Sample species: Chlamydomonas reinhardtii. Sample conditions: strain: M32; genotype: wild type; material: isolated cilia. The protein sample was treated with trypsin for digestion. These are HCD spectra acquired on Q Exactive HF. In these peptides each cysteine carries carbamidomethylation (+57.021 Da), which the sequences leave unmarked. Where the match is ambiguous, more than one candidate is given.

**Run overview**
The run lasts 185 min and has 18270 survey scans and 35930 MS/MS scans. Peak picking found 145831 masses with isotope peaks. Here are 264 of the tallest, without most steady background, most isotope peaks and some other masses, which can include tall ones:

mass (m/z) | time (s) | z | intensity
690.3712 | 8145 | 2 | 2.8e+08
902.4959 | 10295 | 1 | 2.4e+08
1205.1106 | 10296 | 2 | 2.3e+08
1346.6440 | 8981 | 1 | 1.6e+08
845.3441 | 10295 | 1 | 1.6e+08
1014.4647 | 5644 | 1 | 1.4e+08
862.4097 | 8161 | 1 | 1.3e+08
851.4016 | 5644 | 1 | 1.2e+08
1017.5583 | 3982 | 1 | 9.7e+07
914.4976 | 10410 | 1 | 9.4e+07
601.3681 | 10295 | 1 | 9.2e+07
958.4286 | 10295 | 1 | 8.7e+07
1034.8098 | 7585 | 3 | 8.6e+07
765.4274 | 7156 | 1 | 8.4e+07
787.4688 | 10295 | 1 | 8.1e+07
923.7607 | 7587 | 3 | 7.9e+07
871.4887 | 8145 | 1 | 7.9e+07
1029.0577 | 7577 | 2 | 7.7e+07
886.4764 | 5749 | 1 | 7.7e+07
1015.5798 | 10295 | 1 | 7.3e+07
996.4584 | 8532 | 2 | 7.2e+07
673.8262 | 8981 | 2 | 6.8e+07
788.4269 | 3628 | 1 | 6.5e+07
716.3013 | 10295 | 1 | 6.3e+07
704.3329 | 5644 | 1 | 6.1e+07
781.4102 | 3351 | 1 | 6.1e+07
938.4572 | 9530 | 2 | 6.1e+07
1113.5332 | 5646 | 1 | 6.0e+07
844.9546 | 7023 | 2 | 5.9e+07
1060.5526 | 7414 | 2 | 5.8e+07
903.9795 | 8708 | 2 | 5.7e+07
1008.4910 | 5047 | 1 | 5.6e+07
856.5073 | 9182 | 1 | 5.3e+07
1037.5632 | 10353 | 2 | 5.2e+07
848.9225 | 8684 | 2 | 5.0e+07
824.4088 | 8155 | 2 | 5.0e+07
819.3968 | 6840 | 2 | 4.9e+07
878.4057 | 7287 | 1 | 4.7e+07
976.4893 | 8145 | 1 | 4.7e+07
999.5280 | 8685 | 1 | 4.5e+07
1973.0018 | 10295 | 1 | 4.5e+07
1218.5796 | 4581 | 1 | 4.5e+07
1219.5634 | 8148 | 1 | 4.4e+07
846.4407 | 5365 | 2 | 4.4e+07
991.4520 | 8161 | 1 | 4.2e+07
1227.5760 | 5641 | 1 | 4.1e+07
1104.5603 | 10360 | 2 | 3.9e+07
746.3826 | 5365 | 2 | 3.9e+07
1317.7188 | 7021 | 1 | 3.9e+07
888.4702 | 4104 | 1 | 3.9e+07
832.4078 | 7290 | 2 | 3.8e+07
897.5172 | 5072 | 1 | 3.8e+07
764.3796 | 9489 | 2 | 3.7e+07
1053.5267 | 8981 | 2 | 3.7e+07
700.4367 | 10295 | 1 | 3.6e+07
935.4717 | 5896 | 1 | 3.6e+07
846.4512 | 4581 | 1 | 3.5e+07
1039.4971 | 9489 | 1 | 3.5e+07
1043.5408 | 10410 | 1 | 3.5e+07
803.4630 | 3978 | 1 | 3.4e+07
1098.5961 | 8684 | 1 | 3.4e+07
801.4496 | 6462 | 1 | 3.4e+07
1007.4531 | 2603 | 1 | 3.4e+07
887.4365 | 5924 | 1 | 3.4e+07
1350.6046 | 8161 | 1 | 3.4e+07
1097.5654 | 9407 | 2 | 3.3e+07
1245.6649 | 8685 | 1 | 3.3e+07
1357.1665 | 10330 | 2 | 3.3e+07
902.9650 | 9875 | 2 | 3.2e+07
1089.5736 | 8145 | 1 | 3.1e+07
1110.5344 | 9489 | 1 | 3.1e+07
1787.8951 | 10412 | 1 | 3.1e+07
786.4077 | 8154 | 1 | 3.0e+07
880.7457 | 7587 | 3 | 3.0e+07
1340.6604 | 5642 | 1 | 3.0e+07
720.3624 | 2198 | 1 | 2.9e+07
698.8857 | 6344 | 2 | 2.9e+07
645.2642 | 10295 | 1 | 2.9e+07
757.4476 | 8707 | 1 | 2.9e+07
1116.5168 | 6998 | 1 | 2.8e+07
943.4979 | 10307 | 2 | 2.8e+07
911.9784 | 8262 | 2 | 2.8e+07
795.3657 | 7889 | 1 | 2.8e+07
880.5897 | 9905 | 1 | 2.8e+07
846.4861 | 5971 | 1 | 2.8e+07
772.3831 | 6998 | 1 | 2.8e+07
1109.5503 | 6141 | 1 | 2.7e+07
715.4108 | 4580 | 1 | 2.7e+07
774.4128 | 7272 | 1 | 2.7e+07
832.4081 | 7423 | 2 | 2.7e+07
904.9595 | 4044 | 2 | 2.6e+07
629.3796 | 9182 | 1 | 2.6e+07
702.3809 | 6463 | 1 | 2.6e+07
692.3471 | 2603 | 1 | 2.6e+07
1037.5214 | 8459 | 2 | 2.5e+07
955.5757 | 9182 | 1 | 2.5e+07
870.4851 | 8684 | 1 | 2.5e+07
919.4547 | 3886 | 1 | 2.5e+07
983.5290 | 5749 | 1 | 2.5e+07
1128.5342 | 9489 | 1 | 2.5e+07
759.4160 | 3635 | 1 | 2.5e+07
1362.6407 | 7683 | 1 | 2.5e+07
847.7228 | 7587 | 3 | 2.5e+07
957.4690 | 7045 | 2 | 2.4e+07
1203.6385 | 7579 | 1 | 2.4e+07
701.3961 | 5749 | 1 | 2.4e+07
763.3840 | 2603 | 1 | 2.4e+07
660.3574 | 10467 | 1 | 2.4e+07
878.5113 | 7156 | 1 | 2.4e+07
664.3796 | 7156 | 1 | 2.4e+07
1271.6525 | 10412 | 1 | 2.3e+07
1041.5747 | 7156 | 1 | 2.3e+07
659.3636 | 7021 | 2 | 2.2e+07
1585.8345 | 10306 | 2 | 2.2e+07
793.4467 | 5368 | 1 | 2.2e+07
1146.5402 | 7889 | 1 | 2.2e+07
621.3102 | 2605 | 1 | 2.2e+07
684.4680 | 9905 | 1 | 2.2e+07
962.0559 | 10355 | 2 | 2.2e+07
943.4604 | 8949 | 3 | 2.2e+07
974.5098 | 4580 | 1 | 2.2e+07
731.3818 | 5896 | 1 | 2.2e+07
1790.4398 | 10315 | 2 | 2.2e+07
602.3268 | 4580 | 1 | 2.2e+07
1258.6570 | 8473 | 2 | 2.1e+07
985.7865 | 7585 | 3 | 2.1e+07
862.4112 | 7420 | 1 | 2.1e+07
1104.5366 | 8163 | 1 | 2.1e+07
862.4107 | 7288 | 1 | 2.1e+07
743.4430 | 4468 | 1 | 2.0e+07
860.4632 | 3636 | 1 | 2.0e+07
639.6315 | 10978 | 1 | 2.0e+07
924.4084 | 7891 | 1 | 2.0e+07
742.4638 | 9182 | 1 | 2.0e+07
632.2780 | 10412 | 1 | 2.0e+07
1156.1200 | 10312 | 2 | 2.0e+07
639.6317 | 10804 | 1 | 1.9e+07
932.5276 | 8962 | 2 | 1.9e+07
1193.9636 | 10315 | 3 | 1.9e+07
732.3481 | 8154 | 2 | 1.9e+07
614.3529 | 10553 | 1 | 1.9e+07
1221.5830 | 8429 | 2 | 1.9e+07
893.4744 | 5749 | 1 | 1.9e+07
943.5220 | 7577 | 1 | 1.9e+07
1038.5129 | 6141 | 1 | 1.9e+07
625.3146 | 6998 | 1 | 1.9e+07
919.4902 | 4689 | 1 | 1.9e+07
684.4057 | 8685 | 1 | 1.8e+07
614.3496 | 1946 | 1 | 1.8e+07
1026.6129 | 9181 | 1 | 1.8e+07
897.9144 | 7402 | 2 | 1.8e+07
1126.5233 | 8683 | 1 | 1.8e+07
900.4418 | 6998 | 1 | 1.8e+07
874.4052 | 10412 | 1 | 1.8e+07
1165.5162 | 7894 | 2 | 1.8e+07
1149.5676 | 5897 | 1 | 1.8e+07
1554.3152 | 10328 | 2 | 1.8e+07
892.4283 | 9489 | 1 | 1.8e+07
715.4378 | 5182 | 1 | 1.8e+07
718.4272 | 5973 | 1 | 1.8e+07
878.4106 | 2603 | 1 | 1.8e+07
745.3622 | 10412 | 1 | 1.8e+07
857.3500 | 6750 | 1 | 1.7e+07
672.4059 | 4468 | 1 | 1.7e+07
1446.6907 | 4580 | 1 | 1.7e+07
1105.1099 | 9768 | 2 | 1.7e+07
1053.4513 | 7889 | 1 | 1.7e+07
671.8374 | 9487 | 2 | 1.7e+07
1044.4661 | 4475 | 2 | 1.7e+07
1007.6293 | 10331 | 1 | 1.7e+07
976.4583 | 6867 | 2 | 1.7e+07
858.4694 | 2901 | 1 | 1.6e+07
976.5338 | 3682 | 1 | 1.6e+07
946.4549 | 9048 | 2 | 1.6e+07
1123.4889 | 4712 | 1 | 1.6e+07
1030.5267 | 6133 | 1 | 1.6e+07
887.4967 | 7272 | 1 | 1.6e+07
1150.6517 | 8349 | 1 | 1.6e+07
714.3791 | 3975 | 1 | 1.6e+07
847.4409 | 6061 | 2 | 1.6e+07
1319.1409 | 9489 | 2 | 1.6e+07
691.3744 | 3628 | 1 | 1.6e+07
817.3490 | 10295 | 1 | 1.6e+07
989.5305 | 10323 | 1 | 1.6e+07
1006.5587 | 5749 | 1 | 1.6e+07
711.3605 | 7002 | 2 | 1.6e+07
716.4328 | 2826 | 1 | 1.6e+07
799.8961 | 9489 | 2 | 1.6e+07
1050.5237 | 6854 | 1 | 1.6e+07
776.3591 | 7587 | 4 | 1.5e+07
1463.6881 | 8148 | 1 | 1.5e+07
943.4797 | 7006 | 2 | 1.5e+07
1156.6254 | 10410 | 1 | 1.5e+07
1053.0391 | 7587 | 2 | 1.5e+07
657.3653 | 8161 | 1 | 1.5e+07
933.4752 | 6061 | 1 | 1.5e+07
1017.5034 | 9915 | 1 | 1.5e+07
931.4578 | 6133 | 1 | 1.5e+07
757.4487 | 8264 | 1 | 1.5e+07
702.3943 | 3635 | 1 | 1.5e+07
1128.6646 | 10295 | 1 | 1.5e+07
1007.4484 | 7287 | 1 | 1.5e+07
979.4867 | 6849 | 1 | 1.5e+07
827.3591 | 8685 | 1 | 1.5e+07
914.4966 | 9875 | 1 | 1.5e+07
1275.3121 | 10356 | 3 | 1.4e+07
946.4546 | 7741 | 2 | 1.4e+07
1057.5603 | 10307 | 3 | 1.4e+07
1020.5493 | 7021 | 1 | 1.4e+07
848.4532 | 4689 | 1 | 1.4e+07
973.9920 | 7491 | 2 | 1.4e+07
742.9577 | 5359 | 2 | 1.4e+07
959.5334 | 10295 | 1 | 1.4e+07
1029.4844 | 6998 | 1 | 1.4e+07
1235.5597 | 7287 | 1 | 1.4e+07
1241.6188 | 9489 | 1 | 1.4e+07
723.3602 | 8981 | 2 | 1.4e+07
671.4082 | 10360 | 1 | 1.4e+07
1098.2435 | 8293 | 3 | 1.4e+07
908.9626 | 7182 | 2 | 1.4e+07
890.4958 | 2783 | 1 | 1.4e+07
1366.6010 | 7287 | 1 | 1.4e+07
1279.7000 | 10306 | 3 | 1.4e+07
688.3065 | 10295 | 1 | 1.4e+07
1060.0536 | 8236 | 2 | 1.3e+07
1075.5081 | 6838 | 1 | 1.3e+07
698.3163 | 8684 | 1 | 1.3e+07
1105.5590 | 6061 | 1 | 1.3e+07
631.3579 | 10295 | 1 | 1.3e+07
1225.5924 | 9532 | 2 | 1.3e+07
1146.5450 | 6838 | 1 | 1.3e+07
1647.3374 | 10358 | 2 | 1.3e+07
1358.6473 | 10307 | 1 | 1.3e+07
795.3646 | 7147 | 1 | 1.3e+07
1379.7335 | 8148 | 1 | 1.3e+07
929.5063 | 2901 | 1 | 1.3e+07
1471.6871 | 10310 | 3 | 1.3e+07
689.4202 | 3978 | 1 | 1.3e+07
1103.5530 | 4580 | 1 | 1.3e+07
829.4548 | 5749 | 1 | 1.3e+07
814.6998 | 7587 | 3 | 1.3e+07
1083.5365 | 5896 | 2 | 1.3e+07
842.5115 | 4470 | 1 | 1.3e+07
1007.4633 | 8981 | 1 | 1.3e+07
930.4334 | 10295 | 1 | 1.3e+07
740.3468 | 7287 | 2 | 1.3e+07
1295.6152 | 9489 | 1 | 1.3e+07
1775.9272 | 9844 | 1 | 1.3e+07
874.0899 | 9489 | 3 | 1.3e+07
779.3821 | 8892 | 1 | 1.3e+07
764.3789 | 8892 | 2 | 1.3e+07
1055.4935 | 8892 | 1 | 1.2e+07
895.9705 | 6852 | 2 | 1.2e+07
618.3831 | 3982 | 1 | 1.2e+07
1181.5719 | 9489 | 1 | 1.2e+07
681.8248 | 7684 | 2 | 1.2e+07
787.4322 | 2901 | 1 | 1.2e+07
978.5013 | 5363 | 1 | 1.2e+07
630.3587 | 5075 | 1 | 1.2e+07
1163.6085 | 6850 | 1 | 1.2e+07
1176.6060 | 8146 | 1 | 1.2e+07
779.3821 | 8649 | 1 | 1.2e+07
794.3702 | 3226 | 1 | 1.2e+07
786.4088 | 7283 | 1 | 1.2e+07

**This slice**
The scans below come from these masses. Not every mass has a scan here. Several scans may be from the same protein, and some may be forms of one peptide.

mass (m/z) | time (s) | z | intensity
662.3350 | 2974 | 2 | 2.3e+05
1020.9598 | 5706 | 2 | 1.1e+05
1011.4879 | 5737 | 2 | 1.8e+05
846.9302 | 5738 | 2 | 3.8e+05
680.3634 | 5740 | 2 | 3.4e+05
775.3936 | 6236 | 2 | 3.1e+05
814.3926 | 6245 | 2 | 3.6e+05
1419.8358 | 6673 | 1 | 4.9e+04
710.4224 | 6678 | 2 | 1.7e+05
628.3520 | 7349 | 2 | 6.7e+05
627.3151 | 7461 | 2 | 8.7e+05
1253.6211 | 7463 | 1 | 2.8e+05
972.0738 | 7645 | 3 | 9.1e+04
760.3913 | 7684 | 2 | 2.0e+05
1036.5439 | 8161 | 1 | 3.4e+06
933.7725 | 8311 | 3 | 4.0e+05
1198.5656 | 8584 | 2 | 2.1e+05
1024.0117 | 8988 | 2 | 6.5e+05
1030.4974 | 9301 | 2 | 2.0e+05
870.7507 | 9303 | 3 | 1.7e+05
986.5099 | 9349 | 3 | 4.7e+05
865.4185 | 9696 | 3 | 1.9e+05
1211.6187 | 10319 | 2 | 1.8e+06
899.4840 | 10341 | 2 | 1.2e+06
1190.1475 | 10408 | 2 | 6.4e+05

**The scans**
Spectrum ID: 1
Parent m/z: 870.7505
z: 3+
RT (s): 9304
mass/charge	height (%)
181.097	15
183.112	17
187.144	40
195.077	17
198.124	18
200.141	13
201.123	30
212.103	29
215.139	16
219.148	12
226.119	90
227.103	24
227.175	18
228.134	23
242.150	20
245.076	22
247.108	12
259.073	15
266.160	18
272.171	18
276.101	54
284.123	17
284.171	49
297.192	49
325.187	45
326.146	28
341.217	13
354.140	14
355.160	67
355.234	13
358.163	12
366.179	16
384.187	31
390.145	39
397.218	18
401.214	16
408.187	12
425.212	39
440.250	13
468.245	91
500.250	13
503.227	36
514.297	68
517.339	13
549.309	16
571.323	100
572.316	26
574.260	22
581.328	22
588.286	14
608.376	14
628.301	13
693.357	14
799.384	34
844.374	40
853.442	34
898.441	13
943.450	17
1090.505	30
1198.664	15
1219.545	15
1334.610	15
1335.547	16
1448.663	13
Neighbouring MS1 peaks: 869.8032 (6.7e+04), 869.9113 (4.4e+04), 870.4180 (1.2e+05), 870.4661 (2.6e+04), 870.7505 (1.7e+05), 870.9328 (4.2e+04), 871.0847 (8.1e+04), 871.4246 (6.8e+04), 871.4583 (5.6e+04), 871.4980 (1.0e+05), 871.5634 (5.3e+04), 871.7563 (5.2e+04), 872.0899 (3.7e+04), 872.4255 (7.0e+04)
Match: M[Oxidation]QNLAPGAVYTLDEFVSEQSEHK at M+1 (confidence 0.99)
From: AAA+ ATPase domain-containing protein (CHLRE_14g627576v5, A0A2K3CYE9)
Assignments: 212.10 -> b2-CH4SO, 226.12 -> internal-APG, 228.13 -> internal-GAV, 259.07 -> b2-NH3, 266.16 -> y2-H2O, 276.10 -> b2, 284.17 -> y2, 325.19 -> internal-PGAV, 326.15 -> b3-CH4SO, 354.14 -> internal-SEH, 390.15 -> b3, 500.25 -> y4, 503.23 -> b4, 574.26 -> b5, 628.30 -> y5, 799.38 -> b8, 844.37 -> y7, 898.44 -> b9, 943.45 -> y8, 1090.51 -> y9, 1219.55 -> y10, 1334.61 -> y11

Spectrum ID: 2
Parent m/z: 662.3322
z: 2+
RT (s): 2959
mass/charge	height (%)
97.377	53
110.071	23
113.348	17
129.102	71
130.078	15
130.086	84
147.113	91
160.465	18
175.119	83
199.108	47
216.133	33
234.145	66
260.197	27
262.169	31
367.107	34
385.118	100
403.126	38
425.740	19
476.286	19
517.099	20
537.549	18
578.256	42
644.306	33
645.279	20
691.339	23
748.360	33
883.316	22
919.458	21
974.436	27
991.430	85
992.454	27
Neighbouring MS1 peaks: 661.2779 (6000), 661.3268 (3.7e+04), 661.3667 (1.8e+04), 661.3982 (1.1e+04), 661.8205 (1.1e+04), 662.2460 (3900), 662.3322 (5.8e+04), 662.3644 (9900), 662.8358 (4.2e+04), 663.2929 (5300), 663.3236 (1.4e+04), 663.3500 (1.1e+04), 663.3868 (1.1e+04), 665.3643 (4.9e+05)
Match: RYEEIGQDVSK (confidence 0.98)
From: AAA+ ATPase domain-containing protein (CHLRE_14g627576v5, A0A2K3CYE9)
Assignments: 129.10 -> y1-H2O, 130.09 -> y1-NH3, 147.11 -> y1, 216.13 -> y2-H2O, 234.15 -> y2, 578.26 -> b4, 691.34 -> b5, 748.36 -> b6

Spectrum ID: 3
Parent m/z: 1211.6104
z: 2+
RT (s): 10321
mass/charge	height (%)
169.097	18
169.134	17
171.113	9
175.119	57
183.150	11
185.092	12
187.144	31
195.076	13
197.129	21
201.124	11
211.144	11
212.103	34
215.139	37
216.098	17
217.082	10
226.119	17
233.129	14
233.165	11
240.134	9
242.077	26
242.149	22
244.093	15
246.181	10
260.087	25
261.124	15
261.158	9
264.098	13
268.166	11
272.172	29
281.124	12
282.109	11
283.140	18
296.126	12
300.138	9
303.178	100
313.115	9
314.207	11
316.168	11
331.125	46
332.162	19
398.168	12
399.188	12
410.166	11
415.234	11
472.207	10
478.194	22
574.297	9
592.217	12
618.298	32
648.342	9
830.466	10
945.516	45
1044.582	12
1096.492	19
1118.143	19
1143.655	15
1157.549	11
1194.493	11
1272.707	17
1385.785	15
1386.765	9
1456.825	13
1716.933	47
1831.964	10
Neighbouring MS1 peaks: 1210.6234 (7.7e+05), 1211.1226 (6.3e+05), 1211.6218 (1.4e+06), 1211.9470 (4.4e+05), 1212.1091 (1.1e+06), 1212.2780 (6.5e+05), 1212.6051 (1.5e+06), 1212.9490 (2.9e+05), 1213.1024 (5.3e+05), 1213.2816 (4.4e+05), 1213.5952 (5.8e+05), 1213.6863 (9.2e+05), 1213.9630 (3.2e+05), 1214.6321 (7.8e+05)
Match: NPSEYDPYALEVVPFAVIDQR (confidence 0.99)
From: AAA+ ATPase domain-containing protein (CHLRE_14g627576v5, A0A2K3CYE9)
Assignments: 175.12 -> y1, 195.08 -> b2-NH3, 212.10 -> b2, 281.12 -> b3-H2O, 282.11 -> b3-NH3, 303.18 -> y2, 316.17 -> internal-PFA, 332.16 -> internal-PYA, 410.17 -> b4-H2O, 415.23 -> internal-VPFA, 945.52 -> y8, 1044.58 -> y9, 1143.66 -> y10, 1272.71 -> y11, 1385.79 -> y12, 1456.83 -> y13, 1716.93 -> y15, 1831.96 -> y16
Probably co-isolated: DSGAFILGGTDDIQTVLDDQIVK, 2+, precursor 1210.62. Ions: 246.18 -> y2, 260.09 -> b3, 331.13 -> b4, 478.19 -> b5, 830.47 -> y7

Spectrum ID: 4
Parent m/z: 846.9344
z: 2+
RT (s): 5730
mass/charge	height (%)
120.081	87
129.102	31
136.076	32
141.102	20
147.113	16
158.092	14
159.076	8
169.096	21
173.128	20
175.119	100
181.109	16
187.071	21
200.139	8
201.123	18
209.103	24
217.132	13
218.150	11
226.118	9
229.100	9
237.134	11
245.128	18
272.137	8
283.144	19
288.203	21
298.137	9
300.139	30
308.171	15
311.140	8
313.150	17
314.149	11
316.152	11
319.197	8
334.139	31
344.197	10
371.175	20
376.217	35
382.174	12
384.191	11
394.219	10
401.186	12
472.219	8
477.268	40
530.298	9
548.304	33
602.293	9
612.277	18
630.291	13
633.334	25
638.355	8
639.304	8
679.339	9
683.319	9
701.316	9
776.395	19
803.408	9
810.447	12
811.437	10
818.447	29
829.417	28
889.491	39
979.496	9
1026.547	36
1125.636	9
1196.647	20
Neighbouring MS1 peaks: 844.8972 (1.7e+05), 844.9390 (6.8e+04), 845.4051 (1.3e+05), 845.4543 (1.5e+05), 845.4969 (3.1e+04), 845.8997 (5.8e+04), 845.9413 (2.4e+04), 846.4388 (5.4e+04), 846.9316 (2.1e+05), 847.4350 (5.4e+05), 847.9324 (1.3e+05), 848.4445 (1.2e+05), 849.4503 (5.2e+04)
Match: GEFYAVHAGKPFVDR (confidence 0.99)
From: Nucleoside diphosphate kinase (CHLRE_12g558700v5, A8JGW5)
Assignments: 120.08 -> F immonium, 136.08 -> Y immonium, 158.09 -> y1-NH3, 159.08 -> a2, 175.12 -> y1, 187.07 -> b2, 272.14 -> y2-H2O, 308.17 -> internal-AVH, 334.14 -> b3, 344.20 -> internal-PFV, 382.17 -> internal-FYA, 394.22 -> internal-HAGK, 633.33 -> y5, 818.45 -> y7, 889.49 -> y8, 1026.55 -> y9, 1125.64 -> y10, 1196.65 -> y11

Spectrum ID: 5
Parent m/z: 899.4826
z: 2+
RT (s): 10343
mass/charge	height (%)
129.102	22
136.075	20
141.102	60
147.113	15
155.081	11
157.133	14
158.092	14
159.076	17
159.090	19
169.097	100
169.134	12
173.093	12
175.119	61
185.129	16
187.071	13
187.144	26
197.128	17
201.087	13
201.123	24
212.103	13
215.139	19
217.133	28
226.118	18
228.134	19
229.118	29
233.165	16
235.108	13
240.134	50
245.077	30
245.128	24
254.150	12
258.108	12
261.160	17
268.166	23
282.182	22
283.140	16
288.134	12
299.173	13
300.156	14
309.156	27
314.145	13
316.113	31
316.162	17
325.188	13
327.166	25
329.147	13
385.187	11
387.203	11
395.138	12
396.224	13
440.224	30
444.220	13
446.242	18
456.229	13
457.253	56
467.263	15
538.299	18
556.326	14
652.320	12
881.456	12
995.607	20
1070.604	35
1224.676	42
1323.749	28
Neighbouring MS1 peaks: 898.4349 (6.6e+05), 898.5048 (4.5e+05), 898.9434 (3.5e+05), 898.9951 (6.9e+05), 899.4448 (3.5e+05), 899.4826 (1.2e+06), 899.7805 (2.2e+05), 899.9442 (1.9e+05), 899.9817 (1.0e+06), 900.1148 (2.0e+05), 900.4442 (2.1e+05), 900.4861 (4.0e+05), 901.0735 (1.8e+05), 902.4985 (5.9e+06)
Match: ADLDEALPALNAAMAALK (confidence 0.60)
From: AAA+ ATPase domain-containing protein (CHLRE_14g627576v5, A0A2K3CYE9), if the peptide is right
Assignments: 129.10 -> y1-H2O, 147.11 -> y1, 159.08 -> a2, 187.07 -> b2, 300.16 -> b3, 1070.60 -> y11

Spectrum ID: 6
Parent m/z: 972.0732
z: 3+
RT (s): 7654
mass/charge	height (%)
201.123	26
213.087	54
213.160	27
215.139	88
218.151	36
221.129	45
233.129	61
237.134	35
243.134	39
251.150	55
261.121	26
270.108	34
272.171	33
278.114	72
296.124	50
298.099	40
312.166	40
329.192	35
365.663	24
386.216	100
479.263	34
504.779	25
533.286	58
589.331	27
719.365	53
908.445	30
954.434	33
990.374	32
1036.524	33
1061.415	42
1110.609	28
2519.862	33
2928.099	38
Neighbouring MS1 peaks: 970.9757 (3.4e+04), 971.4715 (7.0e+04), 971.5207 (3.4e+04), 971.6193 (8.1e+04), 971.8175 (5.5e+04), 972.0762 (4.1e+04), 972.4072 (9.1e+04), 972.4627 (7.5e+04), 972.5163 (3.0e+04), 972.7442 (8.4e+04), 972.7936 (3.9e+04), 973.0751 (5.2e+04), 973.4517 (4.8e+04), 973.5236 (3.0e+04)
Match: TFNACHGSDAPDTAAEECNFWFGPGR (confidence 0.60)
From: Nucleoside diphosphate kinase (CHLRE_12g558700v5, A8JGW5), if the peptide is right
Assignments: 221.13 -> a2, 312.17 -> y3-NH3, 329.19 -> y3, 386.22 -> y4, 533.29 -> y5, 719.37 -> y6, 990.37 -> b9, 1061.42 -> b10

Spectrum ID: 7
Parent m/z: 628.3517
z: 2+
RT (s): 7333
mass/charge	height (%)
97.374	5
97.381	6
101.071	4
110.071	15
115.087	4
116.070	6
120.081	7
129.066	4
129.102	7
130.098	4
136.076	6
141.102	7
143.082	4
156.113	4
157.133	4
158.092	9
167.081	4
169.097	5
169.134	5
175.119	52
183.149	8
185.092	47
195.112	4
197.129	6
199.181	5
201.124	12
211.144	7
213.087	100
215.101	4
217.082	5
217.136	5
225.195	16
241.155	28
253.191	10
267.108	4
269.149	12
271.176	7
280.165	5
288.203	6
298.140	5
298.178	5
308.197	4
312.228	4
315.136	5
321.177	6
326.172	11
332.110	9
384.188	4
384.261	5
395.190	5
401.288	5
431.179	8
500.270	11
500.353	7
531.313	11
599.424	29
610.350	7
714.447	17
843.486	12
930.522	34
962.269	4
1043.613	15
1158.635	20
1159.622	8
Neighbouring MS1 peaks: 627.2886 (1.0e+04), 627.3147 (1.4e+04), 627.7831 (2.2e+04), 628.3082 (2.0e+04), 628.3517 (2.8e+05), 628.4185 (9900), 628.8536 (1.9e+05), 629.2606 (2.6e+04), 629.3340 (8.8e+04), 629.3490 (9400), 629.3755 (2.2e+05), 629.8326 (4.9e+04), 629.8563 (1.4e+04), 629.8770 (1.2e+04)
Match: PDLSEDVVLIR (confidence 0.99)
From: AAA+ ATPase domain-containing protein (CHLRE_14g627576v5, A0A2K3CYE9)
Assignments: 158.09 -> y1-NH3, 175.12 -> y1, 185.09 -> a2, 201.12 -> internal-LS, 213.09 -> b2, 215.10 -> internal-DV, 217.08 -> internal-SE, 271.18 -> y2-NH3, 288.20 -> y2, 298.18 -> a3, 312.23 -> internal-VVL, 326.17 -> b3, 332.11 -> internal-SED, 384.26 -> y3-NH3, 395.19 -> b4-H2O, 401.29 -> y3, 431.18 -> internal-SEDV, 500.35 -> y4, 599.42 -> y5, 714.45 -> y6, 843.49 -> y7, 930.52 -> y8, 1043.61 -> y9, 1158.64 -> y10

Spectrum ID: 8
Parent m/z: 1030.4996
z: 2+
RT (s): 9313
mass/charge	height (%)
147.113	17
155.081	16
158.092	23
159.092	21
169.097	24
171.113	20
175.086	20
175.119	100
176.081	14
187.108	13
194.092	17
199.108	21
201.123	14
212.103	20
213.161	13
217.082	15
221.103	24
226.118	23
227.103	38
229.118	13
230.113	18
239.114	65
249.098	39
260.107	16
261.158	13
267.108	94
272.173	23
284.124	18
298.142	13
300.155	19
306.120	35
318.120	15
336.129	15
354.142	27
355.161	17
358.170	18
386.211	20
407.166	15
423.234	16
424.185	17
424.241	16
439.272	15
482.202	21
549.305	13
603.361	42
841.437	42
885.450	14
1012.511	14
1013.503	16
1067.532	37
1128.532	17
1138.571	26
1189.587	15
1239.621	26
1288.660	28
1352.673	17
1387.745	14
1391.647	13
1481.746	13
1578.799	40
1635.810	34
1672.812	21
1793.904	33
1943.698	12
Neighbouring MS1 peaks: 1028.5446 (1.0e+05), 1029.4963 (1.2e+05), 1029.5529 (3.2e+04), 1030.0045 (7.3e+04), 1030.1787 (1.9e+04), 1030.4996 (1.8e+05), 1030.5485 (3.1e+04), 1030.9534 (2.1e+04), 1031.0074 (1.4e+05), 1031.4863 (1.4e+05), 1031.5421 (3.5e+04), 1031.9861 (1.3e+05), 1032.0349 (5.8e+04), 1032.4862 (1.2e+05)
Match: HESAGPEITAPEWSFFVR (confidence 0.99)
From: AAA+ ATPase domain-containing protein (CHLRE_14g627576v5, A0A2K3CYE9)
Assignments: 155.08 -> internal-GP, 158.09 -> y1-NH3, 159.09 -> W immonium, 169.10 -> internal-AP, 175.12 -> y1, 199.11 -> internal-PE-CO, 217.08 -> internal-ES, 226.12 -> internal-AGP, 227.10 -> internal-PE, 239.11 -> a2, 249.10 -> b2-H2O, 267.11 -> b2, 284.12 -> internal-GPE, 298.14 -> internal-APE, 336.13 -> b3-H2O, 354.14 -> b3, 355.16 -> internal-AGPE, 407.17 -> b4-H2O, 482.20 -> b5, 841.44 -> y6, 1067.53 -> y8, 1138.57 -> y9, 1239.62 -> y10, 1481.75 -> y12, 1578.80 -> y13, 1635.81 -> y14, 1793.90 -> y16

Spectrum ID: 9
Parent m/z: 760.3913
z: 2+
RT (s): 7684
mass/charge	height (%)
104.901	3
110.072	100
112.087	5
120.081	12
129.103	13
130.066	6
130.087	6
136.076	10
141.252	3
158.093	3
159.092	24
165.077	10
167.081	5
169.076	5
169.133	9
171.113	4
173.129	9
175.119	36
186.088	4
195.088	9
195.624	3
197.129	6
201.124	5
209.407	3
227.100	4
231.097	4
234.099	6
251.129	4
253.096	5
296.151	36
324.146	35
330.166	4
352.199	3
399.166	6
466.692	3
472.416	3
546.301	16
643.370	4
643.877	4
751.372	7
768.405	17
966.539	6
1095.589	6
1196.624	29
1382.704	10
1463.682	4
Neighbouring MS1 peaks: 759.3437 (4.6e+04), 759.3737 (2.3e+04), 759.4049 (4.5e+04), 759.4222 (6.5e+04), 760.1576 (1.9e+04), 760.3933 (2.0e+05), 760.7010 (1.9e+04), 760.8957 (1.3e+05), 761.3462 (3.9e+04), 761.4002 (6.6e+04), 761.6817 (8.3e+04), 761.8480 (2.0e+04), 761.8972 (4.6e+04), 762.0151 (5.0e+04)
Match: HWTEVVPVFSYR (confidence 0.99)
From: AAA+ ATPase domain-containing protein (CHLRE_14g627576v5, A0A2K3CYE9)
Assignments: 110.07 -> H immonium, 112.09 -> R-NH3 immonium, 120.08 -> F immonium, 136.08 -> Y immonium, 158.09 -> y1-NH3, 159.09 -> W immonium, 169.13 -> internal-VP-CO, 175.12 -> y1, 197.13 -> internal-VP, 231.10 -> internal-TE, 296.15 -> a2, 324.15 -> b2, 330.17 -> internal-TEV, 751.37 -> precursor-H2O++, 768.41 -> y6, 966.54 -> y8, 1095.59 -> y9, 1196.62 -> y10, 1382.70 -> y11

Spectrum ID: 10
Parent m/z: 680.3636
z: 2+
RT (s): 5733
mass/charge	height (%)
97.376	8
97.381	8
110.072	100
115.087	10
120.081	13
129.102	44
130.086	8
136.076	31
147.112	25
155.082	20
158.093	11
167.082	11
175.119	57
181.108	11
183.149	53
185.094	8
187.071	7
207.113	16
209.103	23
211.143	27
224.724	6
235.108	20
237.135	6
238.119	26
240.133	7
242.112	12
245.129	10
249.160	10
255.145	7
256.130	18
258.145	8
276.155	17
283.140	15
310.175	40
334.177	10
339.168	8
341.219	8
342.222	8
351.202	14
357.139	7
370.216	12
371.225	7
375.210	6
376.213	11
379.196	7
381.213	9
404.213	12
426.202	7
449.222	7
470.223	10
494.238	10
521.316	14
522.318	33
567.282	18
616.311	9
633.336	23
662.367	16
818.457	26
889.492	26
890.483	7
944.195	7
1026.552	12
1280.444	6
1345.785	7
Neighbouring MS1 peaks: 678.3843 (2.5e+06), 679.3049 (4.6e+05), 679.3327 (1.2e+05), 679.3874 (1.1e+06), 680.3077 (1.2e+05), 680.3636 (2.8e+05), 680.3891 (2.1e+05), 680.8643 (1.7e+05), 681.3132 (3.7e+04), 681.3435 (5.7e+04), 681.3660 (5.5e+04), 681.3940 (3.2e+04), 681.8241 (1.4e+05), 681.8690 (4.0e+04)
Relative to scan 4, this peptide measures about 333.14 Da lighter. The two peak together, so the shorter may have broken off the longer in the ion source. Shared peaks include scan 4's y1, y5, y7, y8 and y9.
Match: YAVHAGKPFVDR (confidence 0.99)
From: Nucleoside diphosphate kinase (CHLRE_12g558700v5, A8JGW5)
Assignments: 110.07 -> H immonium, 120.08 -> F immonium, 136.08 -> Y immonium, 158.09 -> y1-NH3, 175.12 -> y1, 207.11 -> a2, 235.11 -> b2, 334.18 -> b3, 404.21 -> b8-NH3++, 616.31 -> y5-NH3, 633.34 -> y5, 818.46 -> y7, 889.49 -> y8, 1026.55 -> y9

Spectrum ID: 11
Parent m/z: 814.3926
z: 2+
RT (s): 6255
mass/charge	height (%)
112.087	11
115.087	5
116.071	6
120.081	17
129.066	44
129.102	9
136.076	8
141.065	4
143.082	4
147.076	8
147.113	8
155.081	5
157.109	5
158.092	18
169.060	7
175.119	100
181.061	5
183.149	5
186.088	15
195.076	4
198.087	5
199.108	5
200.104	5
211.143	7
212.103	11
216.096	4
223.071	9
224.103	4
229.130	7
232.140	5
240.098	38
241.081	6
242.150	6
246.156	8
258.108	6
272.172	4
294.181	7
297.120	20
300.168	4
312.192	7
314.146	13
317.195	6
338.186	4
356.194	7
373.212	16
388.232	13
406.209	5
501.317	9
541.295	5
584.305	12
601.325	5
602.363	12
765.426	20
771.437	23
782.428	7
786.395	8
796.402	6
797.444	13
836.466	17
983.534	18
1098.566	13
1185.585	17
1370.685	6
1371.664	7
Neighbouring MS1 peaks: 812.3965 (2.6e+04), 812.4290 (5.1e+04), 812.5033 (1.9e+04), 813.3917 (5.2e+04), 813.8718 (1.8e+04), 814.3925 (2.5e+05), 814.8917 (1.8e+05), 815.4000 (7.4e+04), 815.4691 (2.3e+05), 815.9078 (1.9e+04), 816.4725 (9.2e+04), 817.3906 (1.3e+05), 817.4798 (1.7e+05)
Match: EQGQSDFAYTIAAAR (confidence 0.99)
From: AAA+ ATPase domain-containing protein (CHLRE_14g627576v5, A0A2K3CYE9)
Assignments: 112.09 -> R-NH3 immonium, 115.09 -> internal-AA-CO, 120.08 -> F immonium, 136.08 -> Y immonium, 143.08 -> internal-AA, 157.11 -> y1-H2O, 158.09 -> y1-NH3, 175.12 -> y1, 186.09 -> internal-QG, 198.09 -> internal-QS-H2O, 216.10 -> internal-QS, 229.13 -> y2-NH3, 240.10 -> b2-H2O, 241.08 -> b2-NH3, 246.16 -> y2, 258.11 -> b2, 297.12 -> b3-H2O, 300.17 -> y3-NH3, 314.15 -> internal-QGQ, 317.20 -> y3, 388.23 -> y4, 501.32 -> y5, 584.31 -> y11-H2O++, 602.36 -> y6, 765.43 -> y7, 836.47 -> y8, 983.53 -> y9, 1098.57 -> y10, 1185.59 -> y11, 1370.69 -> y13

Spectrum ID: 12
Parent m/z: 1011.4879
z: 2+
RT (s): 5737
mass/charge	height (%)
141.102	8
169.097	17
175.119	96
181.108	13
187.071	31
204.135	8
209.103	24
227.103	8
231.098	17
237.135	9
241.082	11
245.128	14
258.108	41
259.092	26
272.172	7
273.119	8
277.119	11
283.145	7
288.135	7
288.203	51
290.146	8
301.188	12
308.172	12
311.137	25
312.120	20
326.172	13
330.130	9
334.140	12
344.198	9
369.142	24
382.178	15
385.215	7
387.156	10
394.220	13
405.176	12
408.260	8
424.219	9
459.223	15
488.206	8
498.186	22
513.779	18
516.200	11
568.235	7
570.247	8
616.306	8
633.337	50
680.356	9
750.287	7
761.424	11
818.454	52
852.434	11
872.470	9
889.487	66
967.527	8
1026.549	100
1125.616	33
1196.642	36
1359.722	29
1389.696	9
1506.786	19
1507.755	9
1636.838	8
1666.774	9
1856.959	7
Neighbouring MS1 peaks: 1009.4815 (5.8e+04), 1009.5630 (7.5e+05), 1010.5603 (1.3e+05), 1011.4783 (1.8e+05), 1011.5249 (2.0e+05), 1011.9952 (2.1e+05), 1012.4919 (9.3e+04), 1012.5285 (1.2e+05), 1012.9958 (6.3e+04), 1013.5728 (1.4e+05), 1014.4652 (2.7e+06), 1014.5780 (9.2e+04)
Relative to scan 4, this peptide measures about 329.11 Da heavier. Recurring here: that scan's y1, y5, y7, y8, y9, y10 and y11.
Match: EEAGEFYAVHAGKPFVDR (confidence 0.99)
From: Nucleoside diphosphate kinase (CHLRE_12g558700v5, A8JGW5)
Assignments: 175.12 -> y1, 181.11 -> internal-HA-CO, 187.07 -> internal-GE, 209.10 -> internal-HA, 231.10 -> a2, 237.14 -> internal-VH, 241.08 -> b2-H2O, 245.13 -> internal-PF, 258.11 -> internal-EAG, 259.09 -> b2, 273.12 -> y2-NH3, 277.12 -> internal-EF, 283.15 -> internal-FY-CO, 290.15 -> y2, 308.17 -> internal-AVH, 311.14 -> internal-FY, 312.12 -> b3-H2O, 330.13 -> b3, 334.14 -> internal-GEF, 344.20 -> internal-PFV, 369.14 -> b4-H2O, 382.18 -> internal-FYA, 387.16 -> b4, 394.22 -> internal-HAGK, 405.18 -> internal-AGEF, 459.22 -> internal-PFVD, 498.19 -> b5-H2O, 513.78 -> y9++, 516.20 -> b5, 616.31 -> y5-NH3, 633.34 -> y5, 680.36 -> y12++, 761.42 -> y6, 818.45 -> y7, 872.47 -> y8-NH3, 889.49 -> y8, 1026.55 -> y9, 1125.62 -> y10, 1196.64 -> y11, 1359.72 -> y12, 1506.79 -> y13

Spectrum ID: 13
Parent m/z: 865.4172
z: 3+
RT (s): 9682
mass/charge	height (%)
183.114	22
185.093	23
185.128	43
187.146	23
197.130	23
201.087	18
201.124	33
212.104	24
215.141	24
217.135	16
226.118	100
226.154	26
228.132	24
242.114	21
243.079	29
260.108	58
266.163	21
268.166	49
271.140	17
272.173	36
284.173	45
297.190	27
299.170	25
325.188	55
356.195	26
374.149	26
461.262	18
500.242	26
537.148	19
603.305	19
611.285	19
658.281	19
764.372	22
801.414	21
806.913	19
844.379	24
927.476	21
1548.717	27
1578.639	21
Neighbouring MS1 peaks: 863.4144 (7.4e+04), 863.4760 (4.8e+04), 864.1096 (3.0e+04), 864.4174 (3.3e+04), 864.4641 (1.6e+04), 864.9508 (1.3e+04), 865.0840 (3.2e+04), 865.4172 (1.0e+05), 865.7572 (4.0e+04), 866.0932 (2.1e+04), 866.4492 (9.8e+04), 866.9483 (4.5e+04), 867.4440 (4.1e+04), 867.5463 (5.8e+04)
Match: MQNLAPGAVYTLDEFVSEQSEHK at M+1 (confidence 0.90)
From: AAA+ ATPase domain-containing protein (CHLRE_14g627576v5, A0A2K3CYE9)
Assignments: 226.12 -> internal-APG, 228.13 -> internal-GAV, 242.11 -> y4-NH3++, 243.08 -> b2-NH3, 260.11 -> b2, 266.16 -> y2-H2O, 284.17 -> y2, 299.17 -> internal-NLA, 325.19 -> internal-PGAV, 356.20 -> internal-QNL, 374.15 -> b3, 500.24 -> y4, 611.29 -> y5-NH3, 844.38 -> y7, 1548.72 -> y13

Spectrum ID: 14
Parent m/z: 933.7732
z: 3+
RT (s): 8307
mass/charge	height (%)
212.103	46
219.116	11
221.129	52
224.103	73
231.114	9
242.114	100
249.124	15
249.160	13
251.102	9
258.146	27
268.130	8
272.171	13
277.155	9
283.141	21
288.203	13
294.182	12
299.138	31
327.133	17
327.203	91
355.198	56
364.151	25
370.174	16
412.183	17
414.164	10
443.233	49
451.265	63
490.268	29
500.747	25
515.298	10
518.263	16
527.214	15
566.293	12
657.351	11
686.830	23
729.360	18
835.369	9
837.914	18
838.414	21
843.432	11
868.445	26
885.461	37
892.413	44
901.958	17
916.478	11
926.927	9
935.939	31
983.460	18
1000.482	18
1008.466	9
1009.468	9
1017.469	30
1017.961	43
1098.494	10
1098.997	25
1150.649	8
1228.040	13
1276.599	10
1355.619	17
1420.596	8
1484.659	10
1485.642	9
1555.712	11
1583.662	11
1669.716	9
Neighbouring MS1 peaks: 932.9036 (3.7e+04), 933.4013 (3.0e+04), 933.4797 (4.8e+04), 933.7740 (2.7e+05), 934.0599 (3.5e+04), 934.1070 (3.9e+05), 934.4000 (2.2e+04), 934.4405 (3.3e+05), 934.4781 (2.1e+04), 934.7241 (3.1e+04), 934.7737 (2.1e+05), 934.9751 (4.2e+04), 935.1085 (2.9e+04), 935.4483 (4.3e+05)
Match: FTPSGLYYSPNAEGSLDDYRDYIR (confidence 0.99)
From: AAA+ ATPase domain-containing protein (CHLRE_14g627576v5, A0A2K3CYE9)
Assignments: 221.13 -> a2, 224.10 -> internal-PSG-H2O, 231.11 -> b2-H2O, 242.11 -> internal-PSG, 249.12 -> b2, 258.15 -> internal-SGL, 283.14 -> internal-PNA, 288.20 -> y2, 355.20 -> internal-PSGL, 370.17 -> internal-SPNA, 412.18 -> internal-PNAE, 414.16 -> internal-YYS, 443.23 -> y6++, 451.27 -> y3, 500.75 -> y7++, 518.26 -> internal-PSGLY, 566.29 -> y4, 686.83 -> y11++, 835.37 -> y14-NH3++, 885.46 -> y6, 892.41 -> y15++, 926.93 -> y16-H2O++, 935.94 -> y16++, 983.46 -> y7-NH3, 1000.48 -> y7, 1008.47 -> y17-H2O++, 1017.47 -> y17++, 1098.49 -> y8-NH3, 1099.00 -> y18++, 1355.62 -> y11-NH3, 1484.66 -> b14, 1555.71 -> y13-NH3

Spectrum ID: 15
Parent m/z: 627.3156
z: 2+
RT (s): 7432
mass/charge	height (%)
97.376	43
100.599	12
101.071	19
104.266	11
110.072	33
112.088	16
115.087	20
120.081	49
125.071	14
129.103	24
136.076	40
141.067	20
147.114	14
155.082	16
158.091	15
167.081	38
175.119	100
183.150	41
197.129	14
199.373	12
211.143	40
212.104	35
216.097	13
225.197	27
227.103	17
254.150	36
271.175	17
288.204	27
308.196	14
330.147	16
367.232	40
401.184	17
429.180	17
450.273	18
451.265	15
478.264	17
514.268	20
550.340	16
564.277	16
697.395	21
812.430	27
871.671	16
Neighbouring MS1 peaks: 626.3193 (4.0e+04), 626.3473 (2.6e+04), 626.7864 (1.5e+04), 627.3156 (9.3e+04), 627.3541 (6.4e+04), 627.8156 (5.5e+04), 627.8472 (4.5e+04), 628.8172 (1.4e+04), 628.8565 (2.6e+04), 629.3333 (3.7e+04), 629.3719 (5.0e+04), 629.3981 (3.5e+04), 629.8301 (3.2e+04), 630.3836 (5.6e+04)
Match: PNTEDFVYLR (confidence 0.99)
From: AAA+ ATPase domain-containing protein (CHLRE_14g627576v5, A0A2K3CYE9)
Assignments: 112.09 -> R-NH3 immonium, 120.08 -> F immonium, 136.08 -> Y immonium, 158.09 -> y1-NH3, 175.12 -> y1, 212.10 -> b2, 271.18 -> y2-NH3, 288.20 -> y2, 451.27 -> y3, 550.34 -> y4, 697.40 -> y5, 812.43 -> y6

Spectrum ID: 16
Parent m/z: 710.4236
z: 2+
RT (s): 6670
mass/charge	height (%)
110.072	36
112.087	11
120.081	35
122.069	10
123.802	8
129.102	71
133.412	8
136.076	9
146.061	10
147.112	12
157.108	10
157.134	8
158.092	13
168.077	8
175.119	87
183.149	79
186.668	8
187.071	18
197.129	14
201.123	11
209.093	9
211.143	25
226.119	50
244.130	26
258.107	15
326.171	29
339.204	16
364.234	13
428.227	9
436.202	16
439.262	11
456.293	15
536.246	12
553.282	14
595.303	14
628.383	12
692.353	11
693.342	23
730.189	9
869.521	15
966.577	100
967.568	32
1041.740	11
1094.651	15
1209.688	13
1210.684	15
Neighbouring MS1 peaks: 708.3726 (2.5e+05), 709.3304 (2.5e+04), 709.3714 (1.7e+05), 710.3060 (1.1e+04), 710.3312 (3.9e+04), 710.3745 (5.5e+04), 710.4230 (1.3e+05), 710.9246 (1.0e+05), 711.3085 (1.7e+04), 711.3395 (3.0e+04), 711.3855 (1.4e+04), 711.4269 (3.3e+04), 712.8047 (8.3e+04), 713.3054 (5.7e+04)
Match: PLDKPLQTAPALR (confidence 0.99)
From: AAA+ ATPase domain-containing protein (CHLRE_14g627576v5, A0A2K3CYE9)
Assignments: 112.09 -> R-NH3 immonium, 157.11 -> y1-H2O, 158.09 -> y1-NH3, 175.12 -> y1, 183.15 -> a2, 211.14 -> b2, 244.13 -> internal-DK, 326.17 -> b3, 339.20 -> internal-PLQ, 439.26 -> y4-NH3, 456.29 -> y4, 628.38 -> y6, 869.52 -> y8, 966.58 -> y9, 1094.65 -> y10, 1209.69 -> y11, 1210.68 -> y11 isotope

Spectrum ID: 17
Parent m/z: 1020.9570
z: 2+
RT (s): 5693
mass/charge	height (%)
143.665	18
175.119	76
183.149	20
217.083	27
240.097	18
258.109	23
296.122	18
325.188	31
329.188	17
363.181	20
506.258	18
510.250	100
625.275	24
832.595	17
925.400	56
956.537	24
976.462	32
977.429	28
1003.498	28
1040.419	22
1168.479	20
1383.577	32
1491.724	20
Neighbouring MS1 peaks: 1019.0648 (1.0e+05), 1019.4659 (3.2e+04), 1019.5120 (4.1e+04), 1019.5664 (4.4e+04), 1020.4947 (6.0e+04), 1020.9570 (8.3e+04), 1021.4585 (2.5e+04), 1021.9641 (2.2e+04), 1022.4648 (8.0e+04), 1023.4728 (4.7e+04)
Match: LSSEQLSQQDHYDFGMR (confidence 0.99)
From: AAA+ ATPase domain-containing protein (CHLRE_14g627576v5, A0A2K3CYE9)
Assignments: 175.12 -> y1, 217.08 -> internal-SE, 240.10 -> internal-EQ-H2O, 258.11 -> internal-EQ, 363.18 -> y3, 510.25 -> y4, 625.28 -> y5, 925.40 -> y7, 1040.42 -> y8, 1168.48 -> y9, 1383.58 -> y11

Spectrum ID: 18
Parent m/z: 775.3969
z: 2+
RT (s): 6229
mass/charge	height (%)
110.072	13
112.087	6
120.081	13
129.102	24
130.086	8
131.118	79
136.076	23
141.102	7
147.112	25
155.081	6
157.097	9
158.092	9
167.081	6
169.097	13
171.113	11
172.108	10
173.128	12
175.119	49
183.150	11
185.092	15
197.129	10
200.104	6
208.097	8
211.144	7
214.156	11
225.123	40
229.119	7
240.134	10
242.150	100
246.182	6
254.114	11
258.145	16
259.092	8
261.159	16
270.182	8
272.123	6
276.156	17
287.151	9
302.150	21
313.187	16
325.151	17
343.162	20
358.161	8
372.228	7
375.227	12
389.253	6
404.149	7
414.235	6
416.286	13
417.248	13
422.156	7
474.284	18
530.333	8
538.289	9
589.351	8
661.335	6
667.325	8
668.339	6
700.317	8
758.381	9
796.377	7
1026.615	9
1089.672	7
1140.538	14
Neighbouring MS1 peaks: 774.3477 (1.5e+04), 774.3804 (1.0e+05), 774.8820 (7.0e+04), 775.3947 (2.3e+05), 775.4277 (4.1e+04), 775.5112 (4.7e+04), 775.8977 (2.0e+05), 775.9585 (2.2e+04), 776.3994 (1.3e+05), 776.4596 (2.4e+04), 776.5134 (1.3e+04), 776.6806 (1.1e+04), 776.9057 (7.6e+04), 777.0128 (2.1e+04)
Match: LQAPSSAVEEYVEK (confidence 0.99)
From: AAA+ ATPase domain-containing protein (CHLRE_14g627576v5, A0A2K3CYE9)
Assignments: 129.10 -> y1-H2O, 130.09 -> y1-NH3, 136.08 -> Y immonium, 147.11 -> y1, 214.16 -> a2, 225.12 -> b2-NH3, 242.15 -> b2, 254.11 -> internal-PSS-H2O, 258.15 -> y2-H2O, 272.12 -> internal-PSS, 276.16 -> y2, 313.19 -> b3, 343.16 -> internal-APSS, 358.16 -> internal-VEE, 375.23 -> y3, 422.16 -> internal-EEY, 538.29 -> y4, 667.33 -> y5, 796.38 -> y6, 1140.54 -> y10

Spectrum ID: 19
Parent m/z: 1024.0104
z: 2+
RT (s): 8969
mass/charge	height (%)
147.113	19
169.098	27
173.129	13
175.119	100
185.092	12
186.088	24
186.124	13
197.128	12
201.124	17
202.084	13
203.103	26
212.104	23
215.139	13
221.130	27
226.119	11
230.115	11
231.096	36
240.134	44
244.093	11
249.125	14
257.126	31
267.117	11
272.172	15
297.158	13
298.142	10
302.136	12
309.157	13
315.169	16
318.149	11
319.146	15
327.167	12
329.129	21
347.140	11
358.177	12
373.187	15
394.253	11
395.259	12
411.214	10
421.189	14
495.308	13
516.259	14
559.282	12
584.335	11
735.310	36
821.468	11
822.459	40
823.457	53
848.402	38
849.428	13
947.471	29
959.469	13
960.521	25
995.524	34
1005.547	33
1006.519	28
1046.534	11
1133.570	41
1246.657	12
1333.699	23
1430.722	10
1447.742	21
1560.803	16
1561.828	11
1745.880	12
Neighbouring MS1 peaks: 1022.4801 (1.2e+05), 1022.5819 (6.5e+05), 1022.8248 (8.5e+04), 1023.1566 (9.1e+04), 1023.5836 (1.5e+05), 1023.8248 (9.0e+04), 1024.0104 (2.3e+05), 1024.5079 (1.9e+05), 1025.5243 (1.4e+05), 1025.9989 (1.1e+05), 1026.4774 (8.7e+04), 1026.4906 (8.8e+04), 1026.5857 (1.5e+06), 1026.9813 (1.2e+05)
Match: TEAGQLNSLSVVLGQEMDR (confidence 0.99)
From: AAA+ ATPase domain-containing protein (CHLRE_14g627576v5, A0A2K3CYE9)
Assignments: 175.12 -> y1, 203.10 -> a2, 231.10 -> b2, 257.13 -> internal-AGQ, 297.16 -> internal-LNS-H2O, 302.14 -> b3, 315.17 -> internal-LNS, 421.19 -> y3, 735.31 -> y6, 848.40 -> y7, 947.47 -> y8, 1046.53 -> y9, 1133.57 -> y10, 1246.66 -> y11, 1333.70 -> y12, 1430.72 -> y13-NH3, 1447.74 -> y13, 1560.80 -> y14, 1745.88 -> y16

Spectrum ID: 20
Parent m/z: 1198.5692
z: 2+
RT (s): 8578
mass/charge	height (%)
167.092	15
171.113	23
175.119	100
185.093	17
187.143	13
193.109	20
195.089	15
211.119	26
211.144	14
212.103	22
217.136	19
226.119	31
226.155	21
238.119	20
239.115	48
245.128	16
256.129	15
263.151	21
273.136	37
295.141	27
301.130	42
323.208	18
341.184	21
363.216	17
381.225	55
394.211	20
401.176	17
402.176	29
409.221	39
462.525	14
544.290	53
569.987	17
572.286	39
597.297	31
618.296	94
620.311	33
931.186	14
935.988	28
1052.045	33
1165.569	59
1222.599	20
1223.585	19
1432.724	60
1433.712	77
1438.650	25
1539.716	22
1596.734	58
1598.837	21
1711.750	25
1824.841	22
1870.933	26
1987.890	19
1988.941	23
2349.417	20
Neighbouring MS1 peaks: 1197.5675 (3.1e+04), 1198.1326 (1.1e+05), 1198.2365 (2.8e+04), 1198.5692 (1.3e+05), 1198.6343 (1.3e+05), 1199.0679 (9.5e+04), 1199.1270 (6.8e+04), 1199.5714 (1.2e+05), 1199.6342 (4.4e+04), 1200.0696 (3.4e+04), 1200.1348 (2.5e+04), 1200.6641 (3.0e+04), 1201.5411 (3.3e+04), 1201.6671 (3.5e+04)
Match: GITHYLDGTSADFATLDQWER (confidence 0.99)
From: AAA+ ATPase domain-containing protein (CHLRE_14g627576v5, A0A2K3CYE9)
Assignments: 171.11 -> b2, 175.12 -> y1, 381.23 -> a4, 402.18 -> internal-THY, 409.22 -> b4, 544.29 -> a5, 572.29 -> b5, 618.30 -> y4, 1165.57 -> y9, 1438.65 -> y12, 1539.72 -> y13, 1596.73 -> y14, 1711.75 -> y15, 1824.84 -> y16, 1987.89 -> y17

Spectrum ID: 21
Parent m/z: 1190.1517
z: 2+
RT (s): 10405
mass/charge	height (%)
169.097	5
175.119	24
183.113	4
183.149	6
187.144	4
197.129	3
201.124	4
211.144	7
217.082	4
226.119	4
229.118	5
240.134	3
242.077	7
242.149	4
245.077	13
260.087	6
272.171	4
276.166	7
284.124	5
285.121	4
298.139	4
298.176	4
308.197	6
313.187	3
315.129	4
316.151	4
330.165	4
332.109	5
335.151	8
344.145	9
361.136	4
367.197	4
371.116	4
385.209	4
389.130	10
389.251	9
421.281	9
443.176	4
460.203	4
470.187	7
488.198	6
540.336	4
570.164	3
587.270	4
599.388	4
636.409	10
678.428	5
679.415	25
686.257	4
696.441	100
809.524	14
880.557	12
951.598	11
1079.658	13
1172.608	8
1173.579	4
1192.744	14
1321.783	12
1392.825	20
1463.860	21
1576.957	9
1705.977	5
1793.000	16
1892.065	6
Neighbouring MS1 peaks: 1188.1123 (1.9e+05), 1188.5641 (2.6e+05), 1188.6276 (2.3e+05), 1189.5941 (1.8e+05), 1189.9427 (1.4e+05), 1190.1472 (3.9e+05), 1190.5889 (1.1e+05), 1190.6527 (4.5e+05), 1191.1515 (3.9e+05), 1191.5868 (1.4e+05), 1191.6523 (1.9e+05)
Match: GSDEVVSELAAELQAALPPLLTR (confidence 0.99)
From: AAA+ ATPase domain-containing protein (CHLRE_14g627576v5, A0A2K3CYE9)
Assignments: 175.12 -> y1, 183.15 -> internal-LP-CO, 201.12 -> internal-EV-CO, 211.14 -> internal-LP, 217.08 -> internal-SE, 229.12 -> internal-EV, 242.08 -> b3-H2O, 242.15 -> internal-LQ, 245.08 -> internal-DE, 260.09 -> b3, 276.17 -> y2, 298.14 -> internal-VSE-H2O, 308.20 -> internal-LPP, 313.19 -> internal-LQA, 316.15 -> internal-VSE, 330.17 -> internal-SEL, 332.11 -> internal-SDE, 344.15 -> internal-DEV, 361.14 -> a4, 371.12 -> b4-H2O, 385.21 -> internal-ELAA, 389.13 -> b4, 389.25 -> y3, 421.28 -> internal-LPPL, 460.20 -> a5, 470.19 -> b5-H2O, 488.20 -> b5, 587.27 -> b6, 599.39 -> y5, 678.43 -> y6-H2O, 679.42 -> y6-NH3, 696.44 -> y6, 809.52 -> y7, 880.56 -> y8, 951.60 -> y9, 1079.66 -> y10, 1192.74 -> y11, 1321.78 -> y12, 1392.83 -> y13, 1463.86 -> y14, 1705.98 -> y16

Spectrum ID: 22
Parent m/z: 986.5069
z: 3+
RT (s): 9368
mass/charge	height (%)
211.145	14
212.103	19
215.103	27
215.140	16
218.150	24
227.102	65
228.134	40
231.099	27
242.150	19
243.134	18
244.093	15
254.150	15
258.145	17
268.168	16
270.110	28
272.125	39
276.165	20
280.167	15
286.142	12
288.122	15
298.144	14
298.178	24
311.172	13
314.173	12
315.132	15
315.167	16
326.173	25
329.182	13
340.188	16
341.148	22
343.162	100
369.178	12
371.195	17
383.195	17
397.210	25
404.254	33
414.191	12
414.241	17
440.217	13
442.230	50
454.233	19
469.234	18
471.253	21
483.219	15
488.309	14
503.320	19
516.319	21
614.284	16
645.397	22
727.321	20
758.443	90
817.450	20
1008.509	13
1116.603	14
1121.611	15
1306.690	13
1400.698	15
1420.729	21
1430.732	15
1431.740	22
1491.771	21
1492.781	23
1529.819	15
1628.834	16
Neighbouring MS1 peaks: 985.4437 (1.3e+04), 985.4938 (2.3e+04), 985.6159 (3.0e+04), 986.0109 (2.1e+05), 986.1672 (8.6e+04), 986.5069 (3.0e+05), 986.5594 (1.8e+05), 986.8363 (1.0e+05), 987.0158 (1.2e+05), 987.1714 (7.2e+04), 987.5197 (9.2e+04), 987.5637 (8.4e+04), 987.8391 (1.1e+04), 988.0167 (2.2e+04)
Match: GLPVTEAPEVFGMHANANISFQLQETR at M+1 (confidence 0.75)
From: AAA+ ATPase domain-containing protein (CHLRE_14g627576v5, A0A2K3CYE9), if the peptide is right
Assignments: 268.17 -> b3, 276.17 -> y2, 315.17 -> y5-NH3++, 1008.51 -> y8, 1121.61 -> y9, 1306.69 -> y11, 1420.73 -> y12, 1491.77 -> y13, 1492.78 -> y13 isotope, 1628.83 -> y14

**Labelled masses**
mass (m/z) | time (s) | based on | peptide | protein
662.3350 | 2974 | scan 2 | RYEEIGQDVSK | AAA+ ATPase domain-containing protein (A0A2K3CYE9)
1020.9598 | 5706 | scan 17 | LSSEQLSQQDHYDFGMR | AAA+ ATPase domain-containing protein (A0A2K3CYE9)
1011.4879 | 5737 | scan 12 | EEAGEFYAVHAGKPFVDR | Nucleoside diphosphate kinase (A8JGW5)
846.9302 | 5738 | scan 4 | GEFYAVHAGKPFVDR | Nucleoside diphosphate kinase (A8JGW5)
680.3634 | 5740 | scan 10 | YAVHAGKPFVDR | Nucleoside diphosphate kinase (A8JGW5)
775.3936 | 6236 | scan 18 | LQAPSSAVEEYVEK | AAA+ ATPase domain-containing protein (A0A2K3CYE9)
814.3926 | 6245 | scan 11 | EQGQSDFAYTIAAAR | AAA+ ATPase domain-containing protein (A0A2K3CYE9)
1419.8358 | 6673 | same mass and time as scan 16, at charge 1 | PLDKPLQTAPALR | AAA+ ATPase domain-containing protein (A0A2K3CYE9)
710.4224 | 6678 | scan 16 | PLDKPLQTAPALR | AAA+ ATPase domain-containing protein (A0A2K3CYE9)
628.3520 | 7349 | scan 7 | PDLSEDVVLIR | AAA+ ATPase domain-containing protein (A0A2K3CYE9)
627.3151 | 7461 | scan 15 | PNTEDFVYLR | AAA+ ATPase domain-containing protein (A0A2K3CYE9)
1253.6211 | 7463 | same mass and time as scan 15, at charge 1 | PNTEDFVYLR | AAA+ ATPase domain-containing protein (A0A2K3CYE9)
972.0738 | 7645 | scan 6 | TFNACHGSDAPDTAAEECNFWFGPGR (uncertain) | Nucleoside diphosphate kinase (A8JGW5), if the peptide is right
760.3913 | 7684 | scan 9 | HWTEVVPVFSYR | AAA+ ATPase domain-containing protein (A0A2K3CYE9)
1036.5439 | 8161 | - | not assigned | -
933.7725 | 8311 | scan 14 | FTPSGLYYSPNAEGSLDDYRDYIR | AAA+ ATPase domain-containing protein (A0A2K3CYE9)
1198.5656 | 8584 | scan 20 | GITHYLDGTSADFATLDQWER | AAA+ ATPase domain-containing protein (A0A2K3CYE9)
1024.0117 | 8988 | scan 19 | TEAGQLNSLSVVLGQEMDR | AAA+ ATPase domain-containing protein (A0A2K3CYE9)
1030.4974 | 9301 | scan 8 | HESAGPEITAPEWSFFVR | AAA+ ATPase domain-containing protein (A0A2K3CYE9)
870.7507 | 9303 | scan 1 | M[Oxidation]QNLAPGAVYTLDEFVSEQSEHK at M+1 | AAA+ ATPase domain-containing protein (A0A2K3CYE9)
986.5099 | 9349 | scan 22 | GLPVTEAPEVFGMHANANISFQLQETR at M+1 (uncertain) | AAA+ ATPase domain-containing protein (A0A2K3CYE9), if the peptide is right
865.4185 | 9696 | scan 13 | MQNLAPGAVYTLDEFVSEQSEHK at M+1 | AAA+ ATPase domain-containing protein (A0A2K3CYE9)
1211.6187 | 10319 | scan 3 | NPSEYDPYALEVVPFAVIDQR | AAA+ ATPase domain-containing protein (A0A2K3CYE9)
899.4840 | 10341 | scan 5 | ADLDEALPALNAAMAALK (uncertain) | AAA+ ATPase domain-containing protein (A0A2K3CYE9), if the peptide is right
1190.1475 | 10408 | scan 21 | GSDEVVSELAAELQAALPPLLTR | AAA+ ATPase domain-containing protein (A0A2K3CYE9)

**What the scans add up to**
- Scans 1, 2, 3, 7, 8, 9, 11, 13, 14, 15, 16, 17, 18, 19, 20 and 21: 15 peptides of AAA+ ATPase domain-containing protein (CHLRE_14g627576v5, A0A2K3CYE9). These scans cover residues 97-109, 164-173, 178-198, 207-227, 299-321, 391-405, 783-796, 1672-1688, 1705-1715, 2097-2108, 2438-2448, 3431-3448, 3824-3847, 3895-3917 and 3928-3946 of its 4191 residues. Scans 5 and 22 may belong here too.
- Scans 4, 10 and 12: 3 peptides of Nucleoside diphosphate kinase (CHLRE_12g558700v5, A8JGW5). These scans cover residues 131-148 of its 380 residues. Scan 6 may belong here too.